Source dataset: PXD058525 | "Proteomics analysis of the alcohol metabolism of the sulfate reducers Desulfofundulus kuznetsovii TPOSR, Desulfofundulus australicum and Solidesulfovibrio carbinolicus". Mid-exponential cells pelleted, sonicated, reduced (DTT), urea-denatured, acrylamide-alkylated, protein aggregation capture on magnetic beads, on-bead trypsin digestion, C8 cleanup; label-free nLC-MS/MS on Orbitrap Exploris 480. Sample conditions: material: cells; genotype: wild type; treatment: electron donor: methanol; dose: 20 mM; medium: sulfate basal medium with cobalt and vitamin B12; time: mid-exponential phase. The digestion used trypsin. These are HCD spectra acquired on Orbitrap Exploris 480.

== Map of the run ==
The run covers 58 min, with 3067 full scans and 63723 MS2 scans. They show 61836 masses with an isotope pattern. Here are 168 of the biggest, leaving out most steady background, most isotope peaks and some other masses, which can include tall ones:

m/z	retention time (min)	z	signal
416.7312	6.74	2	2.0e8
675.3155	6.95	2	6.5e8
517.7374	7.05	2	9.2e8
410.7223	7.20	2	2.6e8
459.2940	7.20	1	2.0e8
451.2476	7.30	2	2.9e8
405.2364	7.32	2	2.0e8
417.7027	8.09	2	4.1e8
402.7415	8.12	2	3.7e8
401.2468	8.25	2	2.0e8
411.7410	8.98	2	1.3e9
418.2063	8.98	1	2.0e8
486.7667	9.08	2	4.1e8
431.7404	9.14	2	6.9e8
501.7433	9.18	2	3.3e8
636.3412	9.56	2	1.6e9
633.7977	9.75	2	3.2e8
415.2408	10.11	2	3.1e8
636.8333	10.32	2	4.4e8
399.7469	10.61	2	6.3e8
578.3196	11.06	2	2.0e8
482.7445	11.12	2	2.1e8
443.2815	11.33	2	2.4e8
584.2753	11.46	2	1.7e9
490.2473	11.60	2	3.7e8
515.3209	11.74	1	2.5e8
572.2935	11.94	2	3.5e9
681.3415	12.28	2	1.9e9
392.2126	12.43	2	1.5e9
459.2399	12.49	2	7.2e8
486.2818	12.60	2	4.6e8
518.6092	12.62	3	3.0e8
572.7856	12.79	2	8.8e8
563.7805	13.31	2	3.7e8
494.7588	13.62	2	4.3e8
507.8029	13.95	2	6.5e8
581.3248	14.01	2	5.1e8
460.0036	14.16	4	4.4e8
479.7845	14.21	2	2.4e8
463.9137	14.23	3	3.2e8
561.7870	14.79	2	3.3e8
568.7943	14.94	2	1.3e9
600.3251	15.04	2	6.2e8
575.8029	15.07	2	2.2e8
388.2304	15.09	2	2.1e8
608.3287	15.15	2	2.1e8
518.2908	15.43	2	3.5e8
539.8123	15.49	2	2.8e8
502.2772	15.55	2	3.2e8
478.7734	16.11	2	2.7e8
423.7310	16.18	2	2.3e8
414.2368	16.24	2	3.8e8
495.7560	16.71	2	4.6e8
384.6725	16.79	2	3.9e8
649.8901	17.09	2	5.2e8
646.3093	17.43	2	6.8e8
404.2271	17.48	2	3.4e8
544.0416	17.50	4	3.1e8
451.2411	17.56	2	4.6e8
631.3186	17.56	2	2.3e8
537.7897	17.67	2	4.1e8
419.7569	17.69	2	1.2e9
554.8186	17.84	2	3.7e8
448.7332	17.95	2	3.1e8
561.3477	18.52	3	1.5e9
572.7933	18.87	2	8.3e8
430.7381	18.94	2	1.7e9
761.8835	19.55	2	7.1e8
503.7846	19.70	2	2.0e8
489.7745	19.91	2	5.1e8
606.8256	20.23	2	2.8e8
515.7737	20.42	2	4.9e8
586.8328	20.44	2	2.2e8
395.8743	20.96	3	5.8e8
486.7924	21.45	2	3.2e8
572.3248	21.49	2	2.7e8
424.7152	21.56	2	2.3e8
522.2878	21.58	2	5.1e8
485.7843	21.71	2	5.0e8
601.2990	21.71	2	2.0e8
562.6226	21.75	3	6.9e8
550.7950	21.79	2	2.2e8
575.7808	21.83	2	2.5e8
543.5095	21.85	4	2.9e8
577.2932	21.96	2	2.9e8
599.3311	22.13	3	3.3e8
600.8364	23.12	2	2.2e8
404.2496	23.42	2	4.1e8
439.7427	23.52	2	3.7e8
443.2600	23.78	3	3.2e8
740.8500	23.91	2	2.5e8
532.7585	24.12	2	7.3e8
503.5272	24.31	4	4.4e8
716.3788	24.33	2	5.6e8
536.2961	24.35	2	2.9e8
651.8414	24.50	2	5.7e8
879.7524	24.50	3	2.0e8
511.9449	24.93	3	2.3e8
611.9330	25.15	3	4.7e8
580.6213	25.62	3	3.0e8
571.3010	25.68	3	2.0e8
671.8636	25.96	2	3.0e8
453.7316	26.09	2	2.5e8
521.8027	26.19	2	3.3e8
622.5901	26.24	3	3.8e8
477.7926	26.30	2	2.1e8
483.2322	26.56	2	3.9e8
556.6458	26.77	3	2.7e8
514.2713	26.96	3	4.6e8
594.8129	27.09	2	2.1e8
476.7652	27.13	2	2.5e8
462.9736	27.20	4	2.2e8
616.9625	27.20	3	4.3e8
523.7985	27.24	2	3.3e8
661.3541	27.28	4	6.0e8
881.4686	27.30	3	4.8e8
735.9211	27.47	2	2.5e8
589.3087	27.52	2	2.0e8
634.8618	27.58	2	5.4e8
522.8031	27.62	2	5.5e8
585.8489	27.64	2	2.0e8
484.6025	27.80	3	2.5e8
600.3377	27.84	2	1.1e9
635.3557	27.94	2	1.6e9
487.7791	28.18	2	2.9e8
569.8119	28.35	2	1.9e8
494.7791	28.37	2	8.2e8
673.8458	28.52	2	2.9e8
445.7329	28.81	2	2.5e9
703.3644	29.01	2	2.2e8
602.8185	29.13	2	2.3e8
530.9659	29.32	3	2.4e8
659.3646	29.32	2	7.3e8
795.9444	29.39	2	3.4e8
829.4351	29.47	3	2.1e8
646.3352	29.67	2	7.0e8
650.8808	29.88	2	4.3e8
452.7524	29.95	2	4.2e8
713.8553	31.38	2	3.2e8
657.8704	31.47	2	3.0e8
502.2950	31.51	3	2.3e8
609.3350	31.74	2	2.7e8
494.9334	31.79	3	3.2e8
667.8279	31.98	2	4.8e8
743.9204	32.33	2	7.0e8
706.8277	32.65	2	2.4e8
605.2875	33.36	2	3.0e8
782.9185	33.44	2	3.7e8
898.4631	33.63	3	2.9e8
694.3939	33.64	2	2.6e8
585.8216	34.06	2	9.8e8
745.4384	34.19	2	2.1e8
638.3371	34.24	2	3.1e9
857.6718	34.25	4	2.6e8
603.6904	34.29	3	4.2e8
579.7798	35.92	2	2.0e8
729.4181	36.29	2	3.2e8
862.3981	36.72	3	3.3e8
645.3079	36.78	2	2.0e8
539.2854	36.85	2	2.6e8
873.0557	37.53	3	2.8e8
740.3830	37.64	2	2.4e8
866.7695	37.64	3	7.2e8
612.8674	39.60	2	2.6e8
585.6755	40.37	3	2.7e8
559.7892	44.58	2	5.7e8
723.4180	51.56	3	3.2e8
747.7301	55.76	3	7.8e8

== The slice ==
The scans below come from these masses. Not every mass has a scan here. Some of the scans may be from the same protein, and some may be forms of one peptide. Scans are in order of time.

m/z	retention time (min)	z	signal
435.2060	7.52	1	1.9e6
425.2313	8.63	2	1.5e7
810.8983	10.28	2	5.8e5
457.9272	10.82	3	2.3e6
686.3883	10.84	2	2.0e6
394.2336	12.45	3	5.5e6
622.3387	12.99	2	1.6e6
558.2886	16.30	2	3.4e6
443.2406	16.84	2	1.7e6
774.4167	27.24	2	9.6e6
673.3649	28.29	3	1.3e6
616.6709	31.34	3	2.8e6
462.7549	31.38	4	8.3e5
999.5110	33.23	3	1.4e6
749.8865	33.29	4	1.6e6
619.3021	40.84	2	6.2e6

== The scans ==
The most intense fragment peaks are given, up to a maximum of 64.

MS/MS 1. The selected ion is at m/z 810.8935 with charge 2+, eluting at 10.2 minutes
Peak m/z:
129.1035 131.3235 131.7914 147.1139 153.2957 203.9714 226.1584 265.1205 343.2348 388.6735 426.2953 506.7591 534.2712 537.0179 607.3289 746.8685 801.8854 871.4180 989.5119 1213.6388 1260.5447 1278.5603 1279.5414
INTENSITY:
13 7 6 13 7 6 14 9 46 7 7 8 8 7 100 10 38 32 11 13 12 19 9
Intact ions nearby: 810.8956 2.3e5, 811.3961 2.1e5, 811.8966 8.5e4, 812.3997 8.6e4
Fragment ions:
y1 147.1139
y3 343.2348
y11 1213.6388
y11^2 607.3289
b11 1278.5603
y1-H2O 129.1035
b11-H2O 1260.5447
a2 265.1205
parent-H2O^2 801.8854
internal-PK 226.1584
ID: EYDPKGDKETDPVK - 60%
Protein: Type I-E CRISPR-associated protein Cas7/Cse4/CasC (cas7e, A0A4P6HI18, Solidesulfovibrio carbinolicus), if the peptide is right

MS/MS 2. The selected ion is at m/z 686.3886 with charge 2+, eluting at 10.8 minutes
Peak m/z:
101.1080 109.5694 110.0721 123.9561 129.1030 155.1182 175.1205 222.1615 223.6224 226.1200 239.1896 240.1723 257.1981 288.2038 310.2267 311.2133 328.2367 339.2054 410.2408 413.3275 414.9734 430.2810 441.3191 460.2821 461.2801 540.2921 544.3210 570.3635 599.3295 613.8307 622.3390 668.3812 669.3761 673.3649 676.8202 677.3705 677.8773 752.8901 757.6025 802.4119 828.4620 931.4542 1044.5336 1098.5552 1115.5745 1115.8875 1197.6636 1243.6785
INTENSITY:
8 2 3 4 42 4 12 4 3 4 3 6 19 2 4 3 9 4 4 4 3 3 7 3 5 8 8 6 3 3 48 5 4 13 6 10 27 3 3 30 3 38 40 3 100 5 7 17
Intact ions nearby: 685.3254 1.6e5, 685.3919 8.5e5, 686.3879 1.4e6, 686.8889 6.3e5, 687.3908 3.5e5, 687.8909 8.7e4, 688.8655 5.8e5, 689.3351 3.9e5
Fragment ions:
y1 175.1205
y2 288.2038
y4 430.2810
y5 544.3210
y6 673.3649
y7 802.4119
y8 931.4542
y9 1044.5336
y10 1115.5745
y11 1243.6785
y11^2 622.3390
b2 257.1981
b3 328.2367
b4 441.3191
b5 570.3635
b7 828.4620
b11 1197.6636
b11^2 599.3295
y10-NH3 1098.5552
y11-NH3^2 613.8307
b2-H2O 239.1896
b2-NH3 240.1723
b3-H2O 310.2267
b3-NH3 311.2133
a1 101.1080
a4 413.3275
parent-H2O^2 677.3705
parent-NH3^2 677.8773
ID: KKALEEENAALR - 99%
Protein: Cell division protein ZapB (C3Y92_17990, A0A4P6HPK9, Solidesulfovibrio carbinolicus)

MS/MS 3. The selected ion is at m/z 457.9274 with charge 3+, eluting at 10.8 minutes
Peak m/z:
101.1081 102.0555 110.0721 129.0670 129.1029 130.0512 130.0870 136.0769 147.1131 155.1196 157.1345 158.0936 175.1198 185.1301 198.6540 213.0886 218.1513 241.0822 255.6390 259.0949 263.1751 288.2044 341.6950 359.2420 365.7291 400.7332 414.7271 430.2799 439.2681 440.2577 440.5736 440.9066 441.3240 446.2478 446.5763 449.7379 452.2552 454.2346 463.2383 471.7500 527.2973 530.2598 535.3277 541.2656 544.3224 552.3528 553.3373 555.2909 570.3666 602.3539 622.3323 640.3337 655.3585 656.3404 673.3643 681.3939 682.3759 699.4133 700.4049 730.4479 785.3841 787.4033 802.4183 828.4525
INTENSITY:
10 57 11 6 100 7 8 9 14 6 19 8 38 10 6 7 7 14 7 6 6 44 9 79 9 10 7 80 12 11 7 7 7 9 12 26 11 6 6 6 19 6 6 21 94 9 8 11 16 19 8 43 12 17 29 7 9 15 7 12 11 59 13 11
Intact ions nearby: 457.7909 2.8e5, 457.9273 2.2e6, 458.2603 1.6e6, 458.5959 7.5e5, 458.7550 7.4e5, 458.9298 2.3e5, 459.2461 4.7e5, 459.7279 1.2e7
The same neutral mass as scan 2, at another charge and at about the same time. Recurring here: that scan's b7, y1, y2, y4, y5, y6, y7 and y11^2.
Fragment ions:
y1 175.1198
y2 288.2044
y3 359.2420
y4 430.2799
y5 544.3224
y6 673.3643
y7 802.4183
y11^2 622.3323
b2^2 129.1029
b4 441.3240
b5 570.3666
b6 699.4133
b7 828.4525
b7^2 414.7271
b8^2 471.7500
y1-NH3 158.0936
y5-NH3 527.2973
y6-H2O 655.3585
y6-NH3 656.3404
y7-NH3 785.3841
b5-H2O 552.3528
b5-NH3 553.3373
b6-H2O 681.3939
b6-NH3 682.3759
b6-NH3^2 341.6950
b8-NH3^2 463.2383
a1 101.1081
parent-NH3^3 452.2552
internal-AL-CO 157.1345
internal-AL 185.1301
internal-EE-H2O 241.0822
internal-EE 259.0949
imm(E) 102.0555
ID: KKALEEENAALR - 99%
Protein: Cell division protein ZapB (C3Y92_17990, A0A4P6HPK9, Solidesulfovibrio carbinolicus)
Probably mixed in: KFVSGSYK (2+), giving y1 147.1131, y4 454.2346, y5 541.2656, y6 640.3337, y7 787.4033

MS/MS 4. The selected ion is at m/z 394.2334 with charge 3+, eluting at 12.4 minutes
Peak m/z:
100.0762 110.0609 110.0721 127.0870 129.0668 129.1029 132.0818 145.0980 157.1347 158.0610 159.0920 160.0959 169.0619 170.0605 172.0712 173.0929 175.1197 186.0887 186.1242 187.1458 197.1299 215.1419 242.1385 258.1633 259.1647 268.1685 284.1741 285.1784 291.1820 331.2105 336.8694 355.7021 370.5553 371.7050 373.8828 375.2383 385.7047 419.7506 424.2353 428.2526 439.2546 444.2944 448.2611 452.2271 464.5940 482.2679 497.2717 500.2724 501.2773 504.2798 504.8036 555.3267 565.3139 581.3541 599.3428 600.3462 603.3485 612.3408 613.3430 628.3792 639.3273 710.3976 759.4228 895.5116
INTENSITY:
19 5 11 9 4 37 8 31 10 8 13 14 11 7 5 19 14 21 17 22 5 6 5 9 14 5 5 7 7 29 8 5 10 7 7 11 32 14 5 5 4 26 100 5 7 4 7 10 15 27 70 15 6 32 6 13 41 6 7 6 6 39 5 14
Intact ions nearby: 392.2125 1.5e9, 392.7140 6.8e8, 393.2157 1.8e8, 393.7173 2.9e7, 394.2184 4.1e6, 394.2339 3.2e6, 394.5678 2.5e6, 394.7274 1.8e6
Fragment ions:
y1 175.1197
y3 331.2105
y4 444.2944
y5 581.3541
y5^2 291.1820
y6 710.3976
y6^2 355.7021
y7^2 419.7506
y8 895.5116
y8^2 448.2611
y9^2 504.8036
y9^3 336.8694
y10^2 555.3267
y10^3 370.5553
b2 173.0929
y8-H2O^2 439.2546
b3-H2O 268.1685
a2 145.0980
internal-GK 186.1242
internal-TL-CO 187.1458
internal-TL-H2O 197.1299
internal-TL 215.1419
internal-LGKE 428.2526
internal-GKEH 452.2271
imm(H) 110.0721
ID: ATLGKEHLGVR - 99%
Protein: Type I-E CRISPR-associated protein Cas7/Cse4/CasC (cas7e, A0A4P6HI18, Solidesulfovibrio carbinolicus)

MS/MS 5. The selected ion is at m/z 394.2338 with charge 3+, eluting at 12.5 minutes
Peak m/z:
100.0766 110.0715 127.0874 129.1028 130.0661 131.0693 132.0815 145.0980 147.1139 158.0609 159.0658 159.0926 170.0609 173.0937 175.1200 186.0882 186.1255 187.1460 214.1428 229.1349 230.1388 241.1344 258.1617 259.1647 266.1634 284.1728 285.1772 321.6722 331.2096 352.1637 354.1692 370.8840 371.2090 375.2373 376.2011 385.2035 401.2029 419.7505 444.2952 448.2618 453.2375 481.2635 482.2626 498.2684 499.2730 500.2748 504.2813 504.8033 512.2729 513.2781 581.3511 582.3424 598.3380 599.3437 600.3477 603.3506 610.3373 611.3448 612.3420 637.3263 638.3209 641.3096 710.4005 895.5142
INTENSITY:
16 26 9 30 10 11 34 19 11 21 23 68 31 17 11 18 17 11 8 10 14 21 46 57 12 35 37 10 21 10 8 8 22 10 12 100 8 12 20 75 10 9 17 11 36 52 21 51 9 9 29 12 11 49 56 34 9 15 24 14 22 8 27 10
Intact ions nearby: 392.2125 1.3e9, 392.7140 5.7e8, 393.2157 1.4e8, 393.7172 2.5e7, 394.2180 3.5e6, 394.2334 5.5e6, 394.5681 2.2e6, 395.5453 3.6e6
The same precursor as scan 4 and at about the same time. Recurring here: that scan's y3, y4, y5, y6, y7^2, y8, y8^2 and y9^2.
Fragment ions:
y1 175.1200
y3 331.2096
y4 444.2952
y5 581.3511
y6 710.4005
y7^2 419.7505
y8 895.5142
y8^2 448.2618
y9^2 504.8033
b2 173.0937
a2 145.0980
imm(H) 110.0715
ID: ATLGKEHLGVR - 99%
Protein: Type I-E CRISPR-associated protein Cas7/Cse4/CasC (cas7e, A0A4P6HI18, Solidesulfovibrio carbinolicus)

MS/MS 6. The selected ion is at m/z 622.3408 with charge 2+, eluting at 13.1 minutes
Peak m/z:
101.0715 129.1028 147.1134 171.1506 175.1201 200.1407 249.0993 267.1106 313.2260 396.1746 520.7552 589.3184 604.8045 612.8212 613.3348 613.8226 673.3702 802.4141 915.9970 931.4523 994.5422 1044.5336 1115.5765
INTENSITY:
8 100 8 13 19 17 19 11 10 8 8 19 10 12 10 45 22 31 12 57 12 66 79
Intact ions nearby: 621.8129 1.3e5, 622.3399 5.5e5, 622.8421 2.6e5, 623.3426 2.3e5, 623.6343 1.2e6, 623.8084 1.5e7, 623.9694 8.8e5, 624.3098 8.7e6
Against scan 3, this peptide measures about 128.09 Da lighter. Recurring here: scan 3's y1, y6 and y7. Shifted by that mass: that scan's b4 to 313.2260 (b3 here).
Fragment ions:
y1 175.1201
y6 673.3702
y7 802.4141
y8 931.4523
y9 1044.5336
y10 1115.5765
b2 200.1407
b3 313.2260
parent-H2O^2 613.3348
parent-NH3^2 613.8226
ID: KALEEENAALR - 99%
Protein: Cell division protein ZapB (C3Y92_17990, A0A4P6HPK9, Solidesulfovibrio carbinolicus)

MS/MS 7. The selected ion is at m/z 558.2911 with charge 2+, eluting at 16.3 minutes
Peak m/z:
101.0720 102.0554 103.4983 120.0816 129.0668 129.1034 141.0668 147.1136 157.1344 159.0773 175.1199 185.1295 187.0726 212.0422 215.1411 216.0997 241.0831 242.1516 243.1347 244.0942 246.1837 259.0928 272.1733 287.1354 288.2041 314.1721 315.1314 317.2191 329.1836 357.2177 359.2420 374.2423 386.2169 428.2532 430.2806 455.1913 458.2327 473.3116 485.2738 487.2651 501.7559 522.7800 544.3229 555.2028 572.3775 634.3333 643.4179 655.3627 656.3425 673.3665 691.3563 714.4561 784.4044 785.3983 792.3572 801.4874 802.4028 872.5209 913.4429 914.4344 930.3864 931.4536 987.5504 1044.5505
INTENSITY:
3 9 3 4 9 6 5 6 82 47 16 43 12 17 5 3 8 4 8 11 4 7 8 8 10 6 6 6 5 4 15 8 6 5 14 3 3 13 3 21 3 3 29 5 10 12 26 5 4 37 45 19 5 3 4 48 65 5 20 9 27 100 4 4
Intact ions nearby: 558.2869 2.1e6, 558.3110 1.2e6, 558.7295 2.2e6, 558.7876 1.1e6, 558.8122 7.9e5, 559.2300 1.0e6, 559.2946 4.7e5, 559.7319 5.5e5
Relative to scan 6, this peptide measures about 128.10 Da lighter. Recurring here: scan 6's y1, y6, y7 and y8. Shifted by that mass: that scan's b3 to 185.1295 (b2 here).
Fragment ions:
y1 175.1199
y2 288.2041
y3 359.2420
y4 430.2806
y5 544.3229
y6 673.3665
y7 802.4028
y8 931.4536
b2 185.1295
b3 314.1721
y6-NH3 656.3425
y7-H2O 784.4044
y8-H2O 913.4429
y8-NH3 914.4344
a2 157.1344
internal-LE-CO 215.1411
internal-EN-CO 216.0997
internal-EE-H2O 241.0831
internal-LE 243.1347
internal-EN 244.0942
internal-EE 259.0928
internal-ENA 315.1314
imm(E) 102.0554
ID: ALEEENAALR - 99%
Protein: Cell division protein ZapB (C3Y92_17990, A0A4P6HPK9, Solidesulfovibrio carbinolicus)

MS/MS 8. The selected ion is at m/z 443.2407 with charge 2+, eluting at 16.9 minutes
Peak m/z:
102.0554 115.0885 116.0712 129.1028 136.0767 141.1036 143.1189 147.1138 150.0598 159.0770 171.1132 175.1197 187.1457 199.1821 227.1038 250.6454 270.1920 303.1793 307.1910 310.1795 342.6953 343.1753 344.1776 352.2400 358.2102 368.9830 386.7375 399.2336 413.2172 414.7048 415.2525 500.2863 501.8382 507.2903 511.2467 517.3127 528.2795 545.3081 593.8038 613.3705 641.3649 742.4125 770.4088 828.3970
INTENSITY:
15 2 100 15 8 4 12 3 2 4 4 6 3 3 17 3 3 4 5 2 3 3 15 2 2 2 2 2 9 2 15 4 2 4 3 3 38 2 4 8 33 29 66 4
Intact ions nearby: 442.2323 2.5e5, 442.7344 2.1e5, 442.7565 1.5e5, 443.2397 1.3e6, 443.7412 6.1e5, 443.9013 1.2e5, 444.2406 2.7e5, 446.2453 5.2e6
Fragment ions:
y1 116.0712
b2 270.1920
b3 399.2336
b4 528.2795
b5 641.3649
b6 770.4088
y2-H2O 227.1038
a4 500.2863
a5 613.3705
a6 742.4125
imm(E) 102.0554
ID: LREEIEP - 95%
Protein: Cell division protein ZapB (C3Y92_17990, A0A4P6HPK9, Solidesulfovibrio carbinolicus)

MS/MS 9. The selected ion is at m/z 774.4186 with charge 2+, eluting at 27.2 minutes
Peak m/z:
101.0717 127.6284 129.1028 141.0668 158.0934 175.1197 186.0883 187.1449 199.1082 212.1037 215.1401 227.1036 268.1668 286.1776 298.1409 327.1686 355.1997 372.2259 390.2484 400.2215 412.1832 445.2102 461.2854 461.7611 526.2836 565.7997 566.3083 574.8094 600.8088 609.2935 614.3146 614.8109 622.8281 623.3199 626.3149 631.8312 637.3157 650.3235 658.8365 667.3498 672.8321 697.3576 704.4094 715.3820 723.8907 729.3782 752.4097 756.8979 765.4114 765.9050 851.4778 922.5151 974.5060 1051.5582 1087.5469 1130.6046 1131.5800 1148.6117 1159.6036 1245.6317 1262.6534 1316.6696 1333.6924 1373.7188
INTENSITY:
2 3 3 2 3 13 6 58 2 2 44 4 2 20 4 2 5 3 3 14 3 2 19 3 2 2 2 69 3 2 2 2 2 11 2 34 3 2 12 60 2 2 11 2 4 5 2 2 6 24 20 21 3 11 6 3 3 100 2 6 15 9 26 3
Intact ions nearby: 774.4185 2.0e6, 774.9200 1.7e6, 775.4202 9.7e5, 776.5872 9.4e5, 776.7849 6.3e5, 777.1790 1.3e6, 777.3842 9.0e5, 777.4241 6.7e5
Fragment ions: none
ID: no reliable match

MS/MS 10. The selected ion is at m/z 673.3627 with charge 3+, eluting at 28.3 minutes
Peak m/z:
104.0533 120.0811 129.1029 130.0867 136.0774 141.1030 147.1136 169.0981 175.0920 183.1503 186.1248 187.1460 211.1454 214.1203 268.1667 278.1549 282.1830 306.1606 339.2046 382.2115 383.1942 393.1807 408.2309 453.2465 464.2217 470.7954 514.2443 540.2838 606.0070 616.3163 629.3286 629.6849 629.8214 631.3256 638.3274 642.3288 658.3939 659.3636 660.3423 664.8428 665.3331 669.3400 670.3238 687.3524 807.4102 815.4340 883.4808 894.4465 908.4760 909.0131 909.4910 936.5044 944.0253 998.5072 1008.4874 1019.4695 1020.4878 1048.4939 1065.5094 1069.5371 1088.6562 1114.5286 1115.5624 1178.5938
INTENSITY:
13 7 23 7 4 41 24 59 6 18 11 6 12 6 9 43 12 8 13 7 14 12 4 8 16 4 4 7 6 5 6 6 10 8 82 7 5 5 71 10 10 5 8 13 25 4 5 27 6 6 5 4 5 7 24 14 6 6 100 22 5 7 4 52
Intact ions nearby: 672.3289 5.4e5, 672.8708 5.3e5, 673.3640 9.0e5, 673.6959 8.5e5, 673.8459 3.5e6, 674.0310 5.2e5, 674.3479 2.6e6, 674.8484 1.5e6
Fragment ions:
y1 147.1136
y12^2 658.3939
y16^3 606.0070
y17^2 944.0253
y17^3 629.6849
b11^2 616.3163
b15^2 815.4340
b17^2 936.5044
y1-H2O 129.1029
y1-NH3 130.0867
a2 175.0920
imm(M) 104.0533
ID: MADEQKTVATRLDGLLEK - 90%
Protein: Cell division protein ZapB (C3Y92_17990, A0A4P6HPK9, Solidesulfovibrio carbinolicus)
Probably mixed in: APLGNSFPVADMK (2+), giving b2 169.0981, y2 278.1549, b3 282.1830, b4 339.2046, y4 464.2217, b6 540.2838, y6 660.3423, b7 687.3524, b9 883.4808, y8 894.4465, y10 1065.5094

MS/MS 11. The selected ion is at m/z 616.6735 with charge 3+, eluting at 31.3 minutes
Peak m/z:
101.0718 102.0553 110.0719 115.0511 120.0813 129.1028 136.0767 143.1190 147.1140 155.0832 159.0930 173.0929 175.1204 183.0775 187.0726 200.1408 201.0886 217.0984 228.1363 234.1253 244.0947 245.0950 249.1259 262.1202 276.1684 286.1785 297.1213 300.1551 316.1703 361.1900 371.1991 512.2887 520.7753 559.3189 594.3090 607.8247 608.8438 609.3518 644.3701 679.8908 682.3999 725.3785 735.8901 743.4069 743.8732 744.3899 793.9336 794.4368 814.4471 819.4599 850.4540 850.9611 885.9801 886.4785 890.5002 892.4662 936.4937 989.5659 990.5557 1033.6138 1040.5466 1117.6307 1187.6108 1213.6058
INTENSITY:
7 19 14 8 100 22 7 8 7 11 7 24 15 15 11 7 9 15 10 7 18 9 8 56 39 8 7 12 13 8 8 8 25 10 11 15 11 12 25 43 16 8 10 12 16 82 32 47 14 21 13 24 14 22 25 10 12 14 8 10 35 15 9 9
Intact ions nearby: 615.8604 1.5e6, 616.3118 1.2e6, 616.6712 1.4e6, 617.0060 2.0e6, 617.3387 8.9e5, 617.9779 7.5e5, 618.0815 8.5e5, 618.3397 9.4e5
Fragment ions:
y1 175.1204
y4 512.2887
y6 682.3999
y7 819.4599
y8 890.5002
y9 989.5659
y10 1117.6307
y10^2 559.3189
y11^2 608.8438
y12^2 644.3701
y13^2 679.8908
y15^2 793.9336
y16^2 850.9611
b2 262.1202
b3 361.1900
y14-NH3^2 735.8901
b2-NH3 245.0950
a2 234.1253
internal-EA-CO 173.0929
internal-EA-H2O 183.0775
internal-VQ-CO 200.1408
internal-EA 201.0886
internal-VQ 228.1363
internal-VEA 300.1551
imm(Q) 101.0718
imm(E) 102.0553
imm(H) 110.0719
imm(F) 120.0813
y15^2 iso1 794.4368
ID: FNVEAAVQVAHAVTVHR - 99%
Protein: Type I-E CRISPR-associated protein Cas7/Cse4/CasC (cas7e, A0A4P6HI18, Solidesulfovibrio carbinolicus)

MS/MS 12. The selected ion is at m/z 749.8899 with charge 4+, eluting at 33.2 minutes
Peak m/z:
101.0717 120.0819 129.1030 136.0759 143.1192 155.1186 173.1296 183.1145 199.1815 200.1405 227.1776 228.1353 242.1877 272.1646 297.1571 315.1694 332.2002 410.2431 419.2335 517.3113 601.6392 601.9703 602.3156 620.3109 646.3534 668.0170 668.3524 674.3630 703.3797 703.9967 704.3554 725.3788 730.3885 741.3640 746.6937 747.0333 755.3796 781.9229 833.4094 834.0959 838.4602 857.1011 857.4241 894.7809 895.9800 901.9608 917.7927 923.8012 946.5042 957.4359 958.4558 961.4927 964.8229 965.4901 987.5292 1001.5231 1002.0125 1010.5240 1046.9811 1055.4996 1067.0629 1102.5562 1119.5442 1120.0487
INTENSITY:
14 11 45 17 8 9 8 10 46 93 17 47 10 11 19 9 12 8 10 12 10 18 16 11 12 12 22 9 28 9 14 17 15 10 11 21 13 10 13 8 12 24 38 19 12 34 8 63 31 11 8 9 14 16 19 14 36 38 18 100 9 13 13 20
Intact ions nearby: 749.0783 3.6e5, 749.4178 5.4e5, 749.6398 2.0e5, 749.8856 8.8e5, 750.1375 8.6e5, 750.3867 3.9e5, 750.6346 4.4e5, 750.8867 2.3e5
Fragment ions:
y5 517.3113
y7 703.3797
y10 987.5292
y11 1102.5562
y12^2 620.3109
y18^2 957.4359
y20^2 1055.4996
y20^3 703.9967
y21^2 1119.5442
y21^3 746.6937
y23^3 833.4094
y24^3 857.1011
y25^3 894.7809
y26^3 923.8012
y27^3 961.4927
b2 228.1353
b3 315.1694
b6 646.3534
y20-NH3^2 1046.9811
b3-H2O 297.1571
b4-H2O 410.2431
a2 200.1405
internal-LK 242.1877
internal-SLA 272.1646
internal-LAF 332.2002
internal-SLAF 419.2335
imm(F) 120.0819
y21^3 iso1 747.0333
y21^2 iso1 1120.0487
ID: NLSLAFLKPVGETEEEHDGNIGETAIGR - 90%
Protein: Type I-E CRISPR-associated protein Cas7/Cse4/CasC (cas7e, A0A4P6HI18, Solidesulfovibrio carbinolicus)

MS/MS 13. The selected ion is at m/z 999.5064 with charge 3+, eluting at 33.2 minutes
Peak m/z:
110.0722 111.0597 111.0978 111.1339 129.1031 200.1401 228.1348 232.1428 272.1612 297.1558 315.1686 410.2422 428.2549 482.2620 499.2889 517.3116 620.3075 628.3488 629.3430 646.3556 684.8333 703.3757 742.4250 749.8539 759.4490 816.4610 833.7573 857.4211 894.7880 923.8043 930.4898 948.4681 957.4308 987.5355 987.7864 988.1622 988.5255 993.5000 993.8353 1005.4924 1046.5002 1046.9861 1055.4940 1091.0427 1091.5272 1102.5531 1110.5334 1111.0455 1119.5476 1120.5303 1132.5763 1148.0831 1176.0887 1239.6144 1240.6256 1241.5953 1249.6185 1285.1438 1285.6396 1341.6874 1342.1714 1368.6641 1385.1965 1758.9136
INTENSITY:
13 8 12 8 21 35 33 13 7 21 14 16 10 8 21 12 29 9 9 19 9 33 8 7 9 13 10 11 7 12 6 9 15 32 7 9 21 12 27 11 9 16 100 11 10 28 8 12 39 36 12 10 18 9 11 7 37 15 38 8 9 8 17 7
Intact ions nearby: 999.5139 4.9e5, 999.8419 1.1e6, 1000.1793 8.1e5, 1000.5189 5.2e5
Same neutral mass as scan 12, in a different charge state and at about the same time. Recurring here: scan 12's y10, y11, y12^2, y18^2, y20^2, y21^2, y25^3 and y26^3.
Fragment ions:
y2 232.1428
y5 517.3116
y7 703.3757
y8 816.4610
y9 930.4898
y10 987.5355
y11 1102.5531
y12 1239.6144
y12^2 620.3075
y13 1368.6641
y13^2 684.8333
y18^2 957.4308
y20^2 1055.4940
y21^2 1119.5476
y23^2 1249.6185
y24^2 1285.1438
y25^2 1341.6874
y25^3 894.7880
y26^2 1385.1965
y26^3 923.8043
b2 228.1348
b3 315.1686
b4 428.2549
b5 499.2889
b6 646.3556
b7 759.4490
b18^2 1005.4924
b20^2 1091.0427
b22^2 1176.0887
y20-H2O^2 1046.5002
y20-NH3^2 1046.9861
y21-H2O^2 1110.5334
y21-NH3^2 1111.0455
y23-H2O^2 1240.6256
b3-H2O 297.1558
b4-H2O 410.2422
b5-NH3 482.2620
b6-H2O 628.3488
b6-NH3 629.3430
b7-NH3 742.4250
a2 200.1401
parent-H2O^3 993.5000
parent-NH3^3 993.8353
internal-SLA 272.1612
imm(H) 110.0722
y24^2 iso1 1285.6396
ID: NLSLAFLKPVGETEEEHDGNIGETAIGR - 99%
Protein: Type I-E CRISPR-associated protein Cas7/Cse4/CasC (cas7e, A0A4P6HI18, Solidesulfovibrio carbinolicus)

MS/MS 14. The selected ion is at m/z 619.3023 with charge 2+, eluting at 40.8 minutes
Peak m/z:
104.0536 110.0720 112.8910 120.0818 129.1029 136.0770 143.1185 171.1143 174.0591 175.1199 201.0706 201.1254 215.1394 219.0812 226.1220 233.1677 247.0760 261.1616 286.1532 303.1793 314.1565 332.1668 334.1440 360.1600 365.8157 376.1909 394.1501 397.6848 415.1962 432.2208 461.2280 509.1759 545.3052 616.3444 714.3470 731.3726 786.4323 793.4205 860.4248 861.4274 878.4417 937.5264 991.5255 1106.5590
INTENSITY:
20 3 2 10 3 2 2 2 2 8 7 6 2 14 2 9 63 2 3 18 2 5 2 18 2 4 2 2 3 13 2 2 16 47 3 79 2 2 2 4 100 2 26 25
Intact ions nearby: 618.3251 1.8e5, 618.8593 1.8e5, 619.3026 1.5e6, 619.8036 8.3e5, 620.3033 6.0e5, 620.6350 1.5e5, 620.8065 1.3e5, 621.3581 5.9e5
Fragment ions:
y1 175.1199
y2 303.1793
y3 432.2208
y4 545.3052
y5 616.3444
y6 731.3726
y7 878.4417
y8 991.5255
y9 1106.5590
b2 247.0760
b3 360.1600
y2-NH3 286.1532
y3-NH3 415.1962
y6-NH3 714.3470
y7-H2O 860.4248
a2 219.0812
a3 332.1668
internal-IF-CO 233.1677
internal-IF 261.1616
internal-FDA 334.1440
internal-DIF 376.1909
imm(M) 104.0536
imm(F) 120.0818
ID: MDIFDALEQR - 99%
Protein: Cell division protein ZapB (C3Y92_17990, A0A4P6HPK9, Solidesulfovibrio carbinolicus)

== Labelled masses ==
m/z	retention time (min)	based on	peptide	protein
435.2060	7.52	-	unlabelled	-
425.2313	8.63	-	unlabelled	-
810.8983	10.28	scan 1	EYDPKGDKETDPVK (uncertain)	cas7e, if the peptide is right
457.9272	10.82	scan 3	KKALEEENAALR	Cell division protein ZapB (A0A4P6HPK9)
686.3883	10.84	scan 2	KKALEEENAALR	Cell division protein ZapB (A0A4P6HPK9)
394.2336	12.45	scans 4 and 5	ATLGKEHLGVR	cas7e
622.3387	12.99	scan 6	KALEEENAALR	Cell division protein ZapB (A0A4P6HPK9)
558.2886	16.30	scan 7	ALEEENAALR	Cell division protein ZapB (A0A4P6HPK9)
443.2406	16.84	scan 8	LREEIEP	Cell division protein ZapB (A0A4P6HPK9)
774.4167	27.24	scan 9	unlabelled	-
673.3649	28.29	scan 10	MADEQKTVATRLDGLLEK	Cell division protein ZapB (A0A4P6HPK9)
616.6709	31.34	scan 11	FNVEAAVQVAHAVTVHR	cas7e
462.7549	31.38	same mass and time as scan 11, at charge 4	FNVEAAVQVAHAVTVHR	cas7e
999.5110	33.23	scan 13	NLSLAFLKPVGETEEEHDGNIGETAIGR	cas7e
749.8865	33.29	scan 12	NLSLAFLKPVGETEEEHDGNIGETAIGR	cas7e
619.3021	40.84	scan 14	MDIFDALEQR	Cell division protein ZapB (A0A4P6HPK9)

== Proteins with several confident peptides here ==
- Scans 2, 3, 6, 7, 8, 10 and 14: 6 peptides of Cell division protein ZapB (C3Y92_17990, A0A4P6HPK9, Solidesulfovibrio carbinolicus). These scans cover residues 1-10, 18-29 and 35-59 of its 59 residues.
- Scans 4, 5, 11, 12 and 13: 3 peptides of Type I-E CRISPR-associated protein Cas7/Cse4/CasC (cas7e, A0A4P6HI18, Solidesulfovibrio carbinolicus). These scans cover residues 56-66, 204-220 and 319-346 of its 385 residues. Scan 1 may belong here too.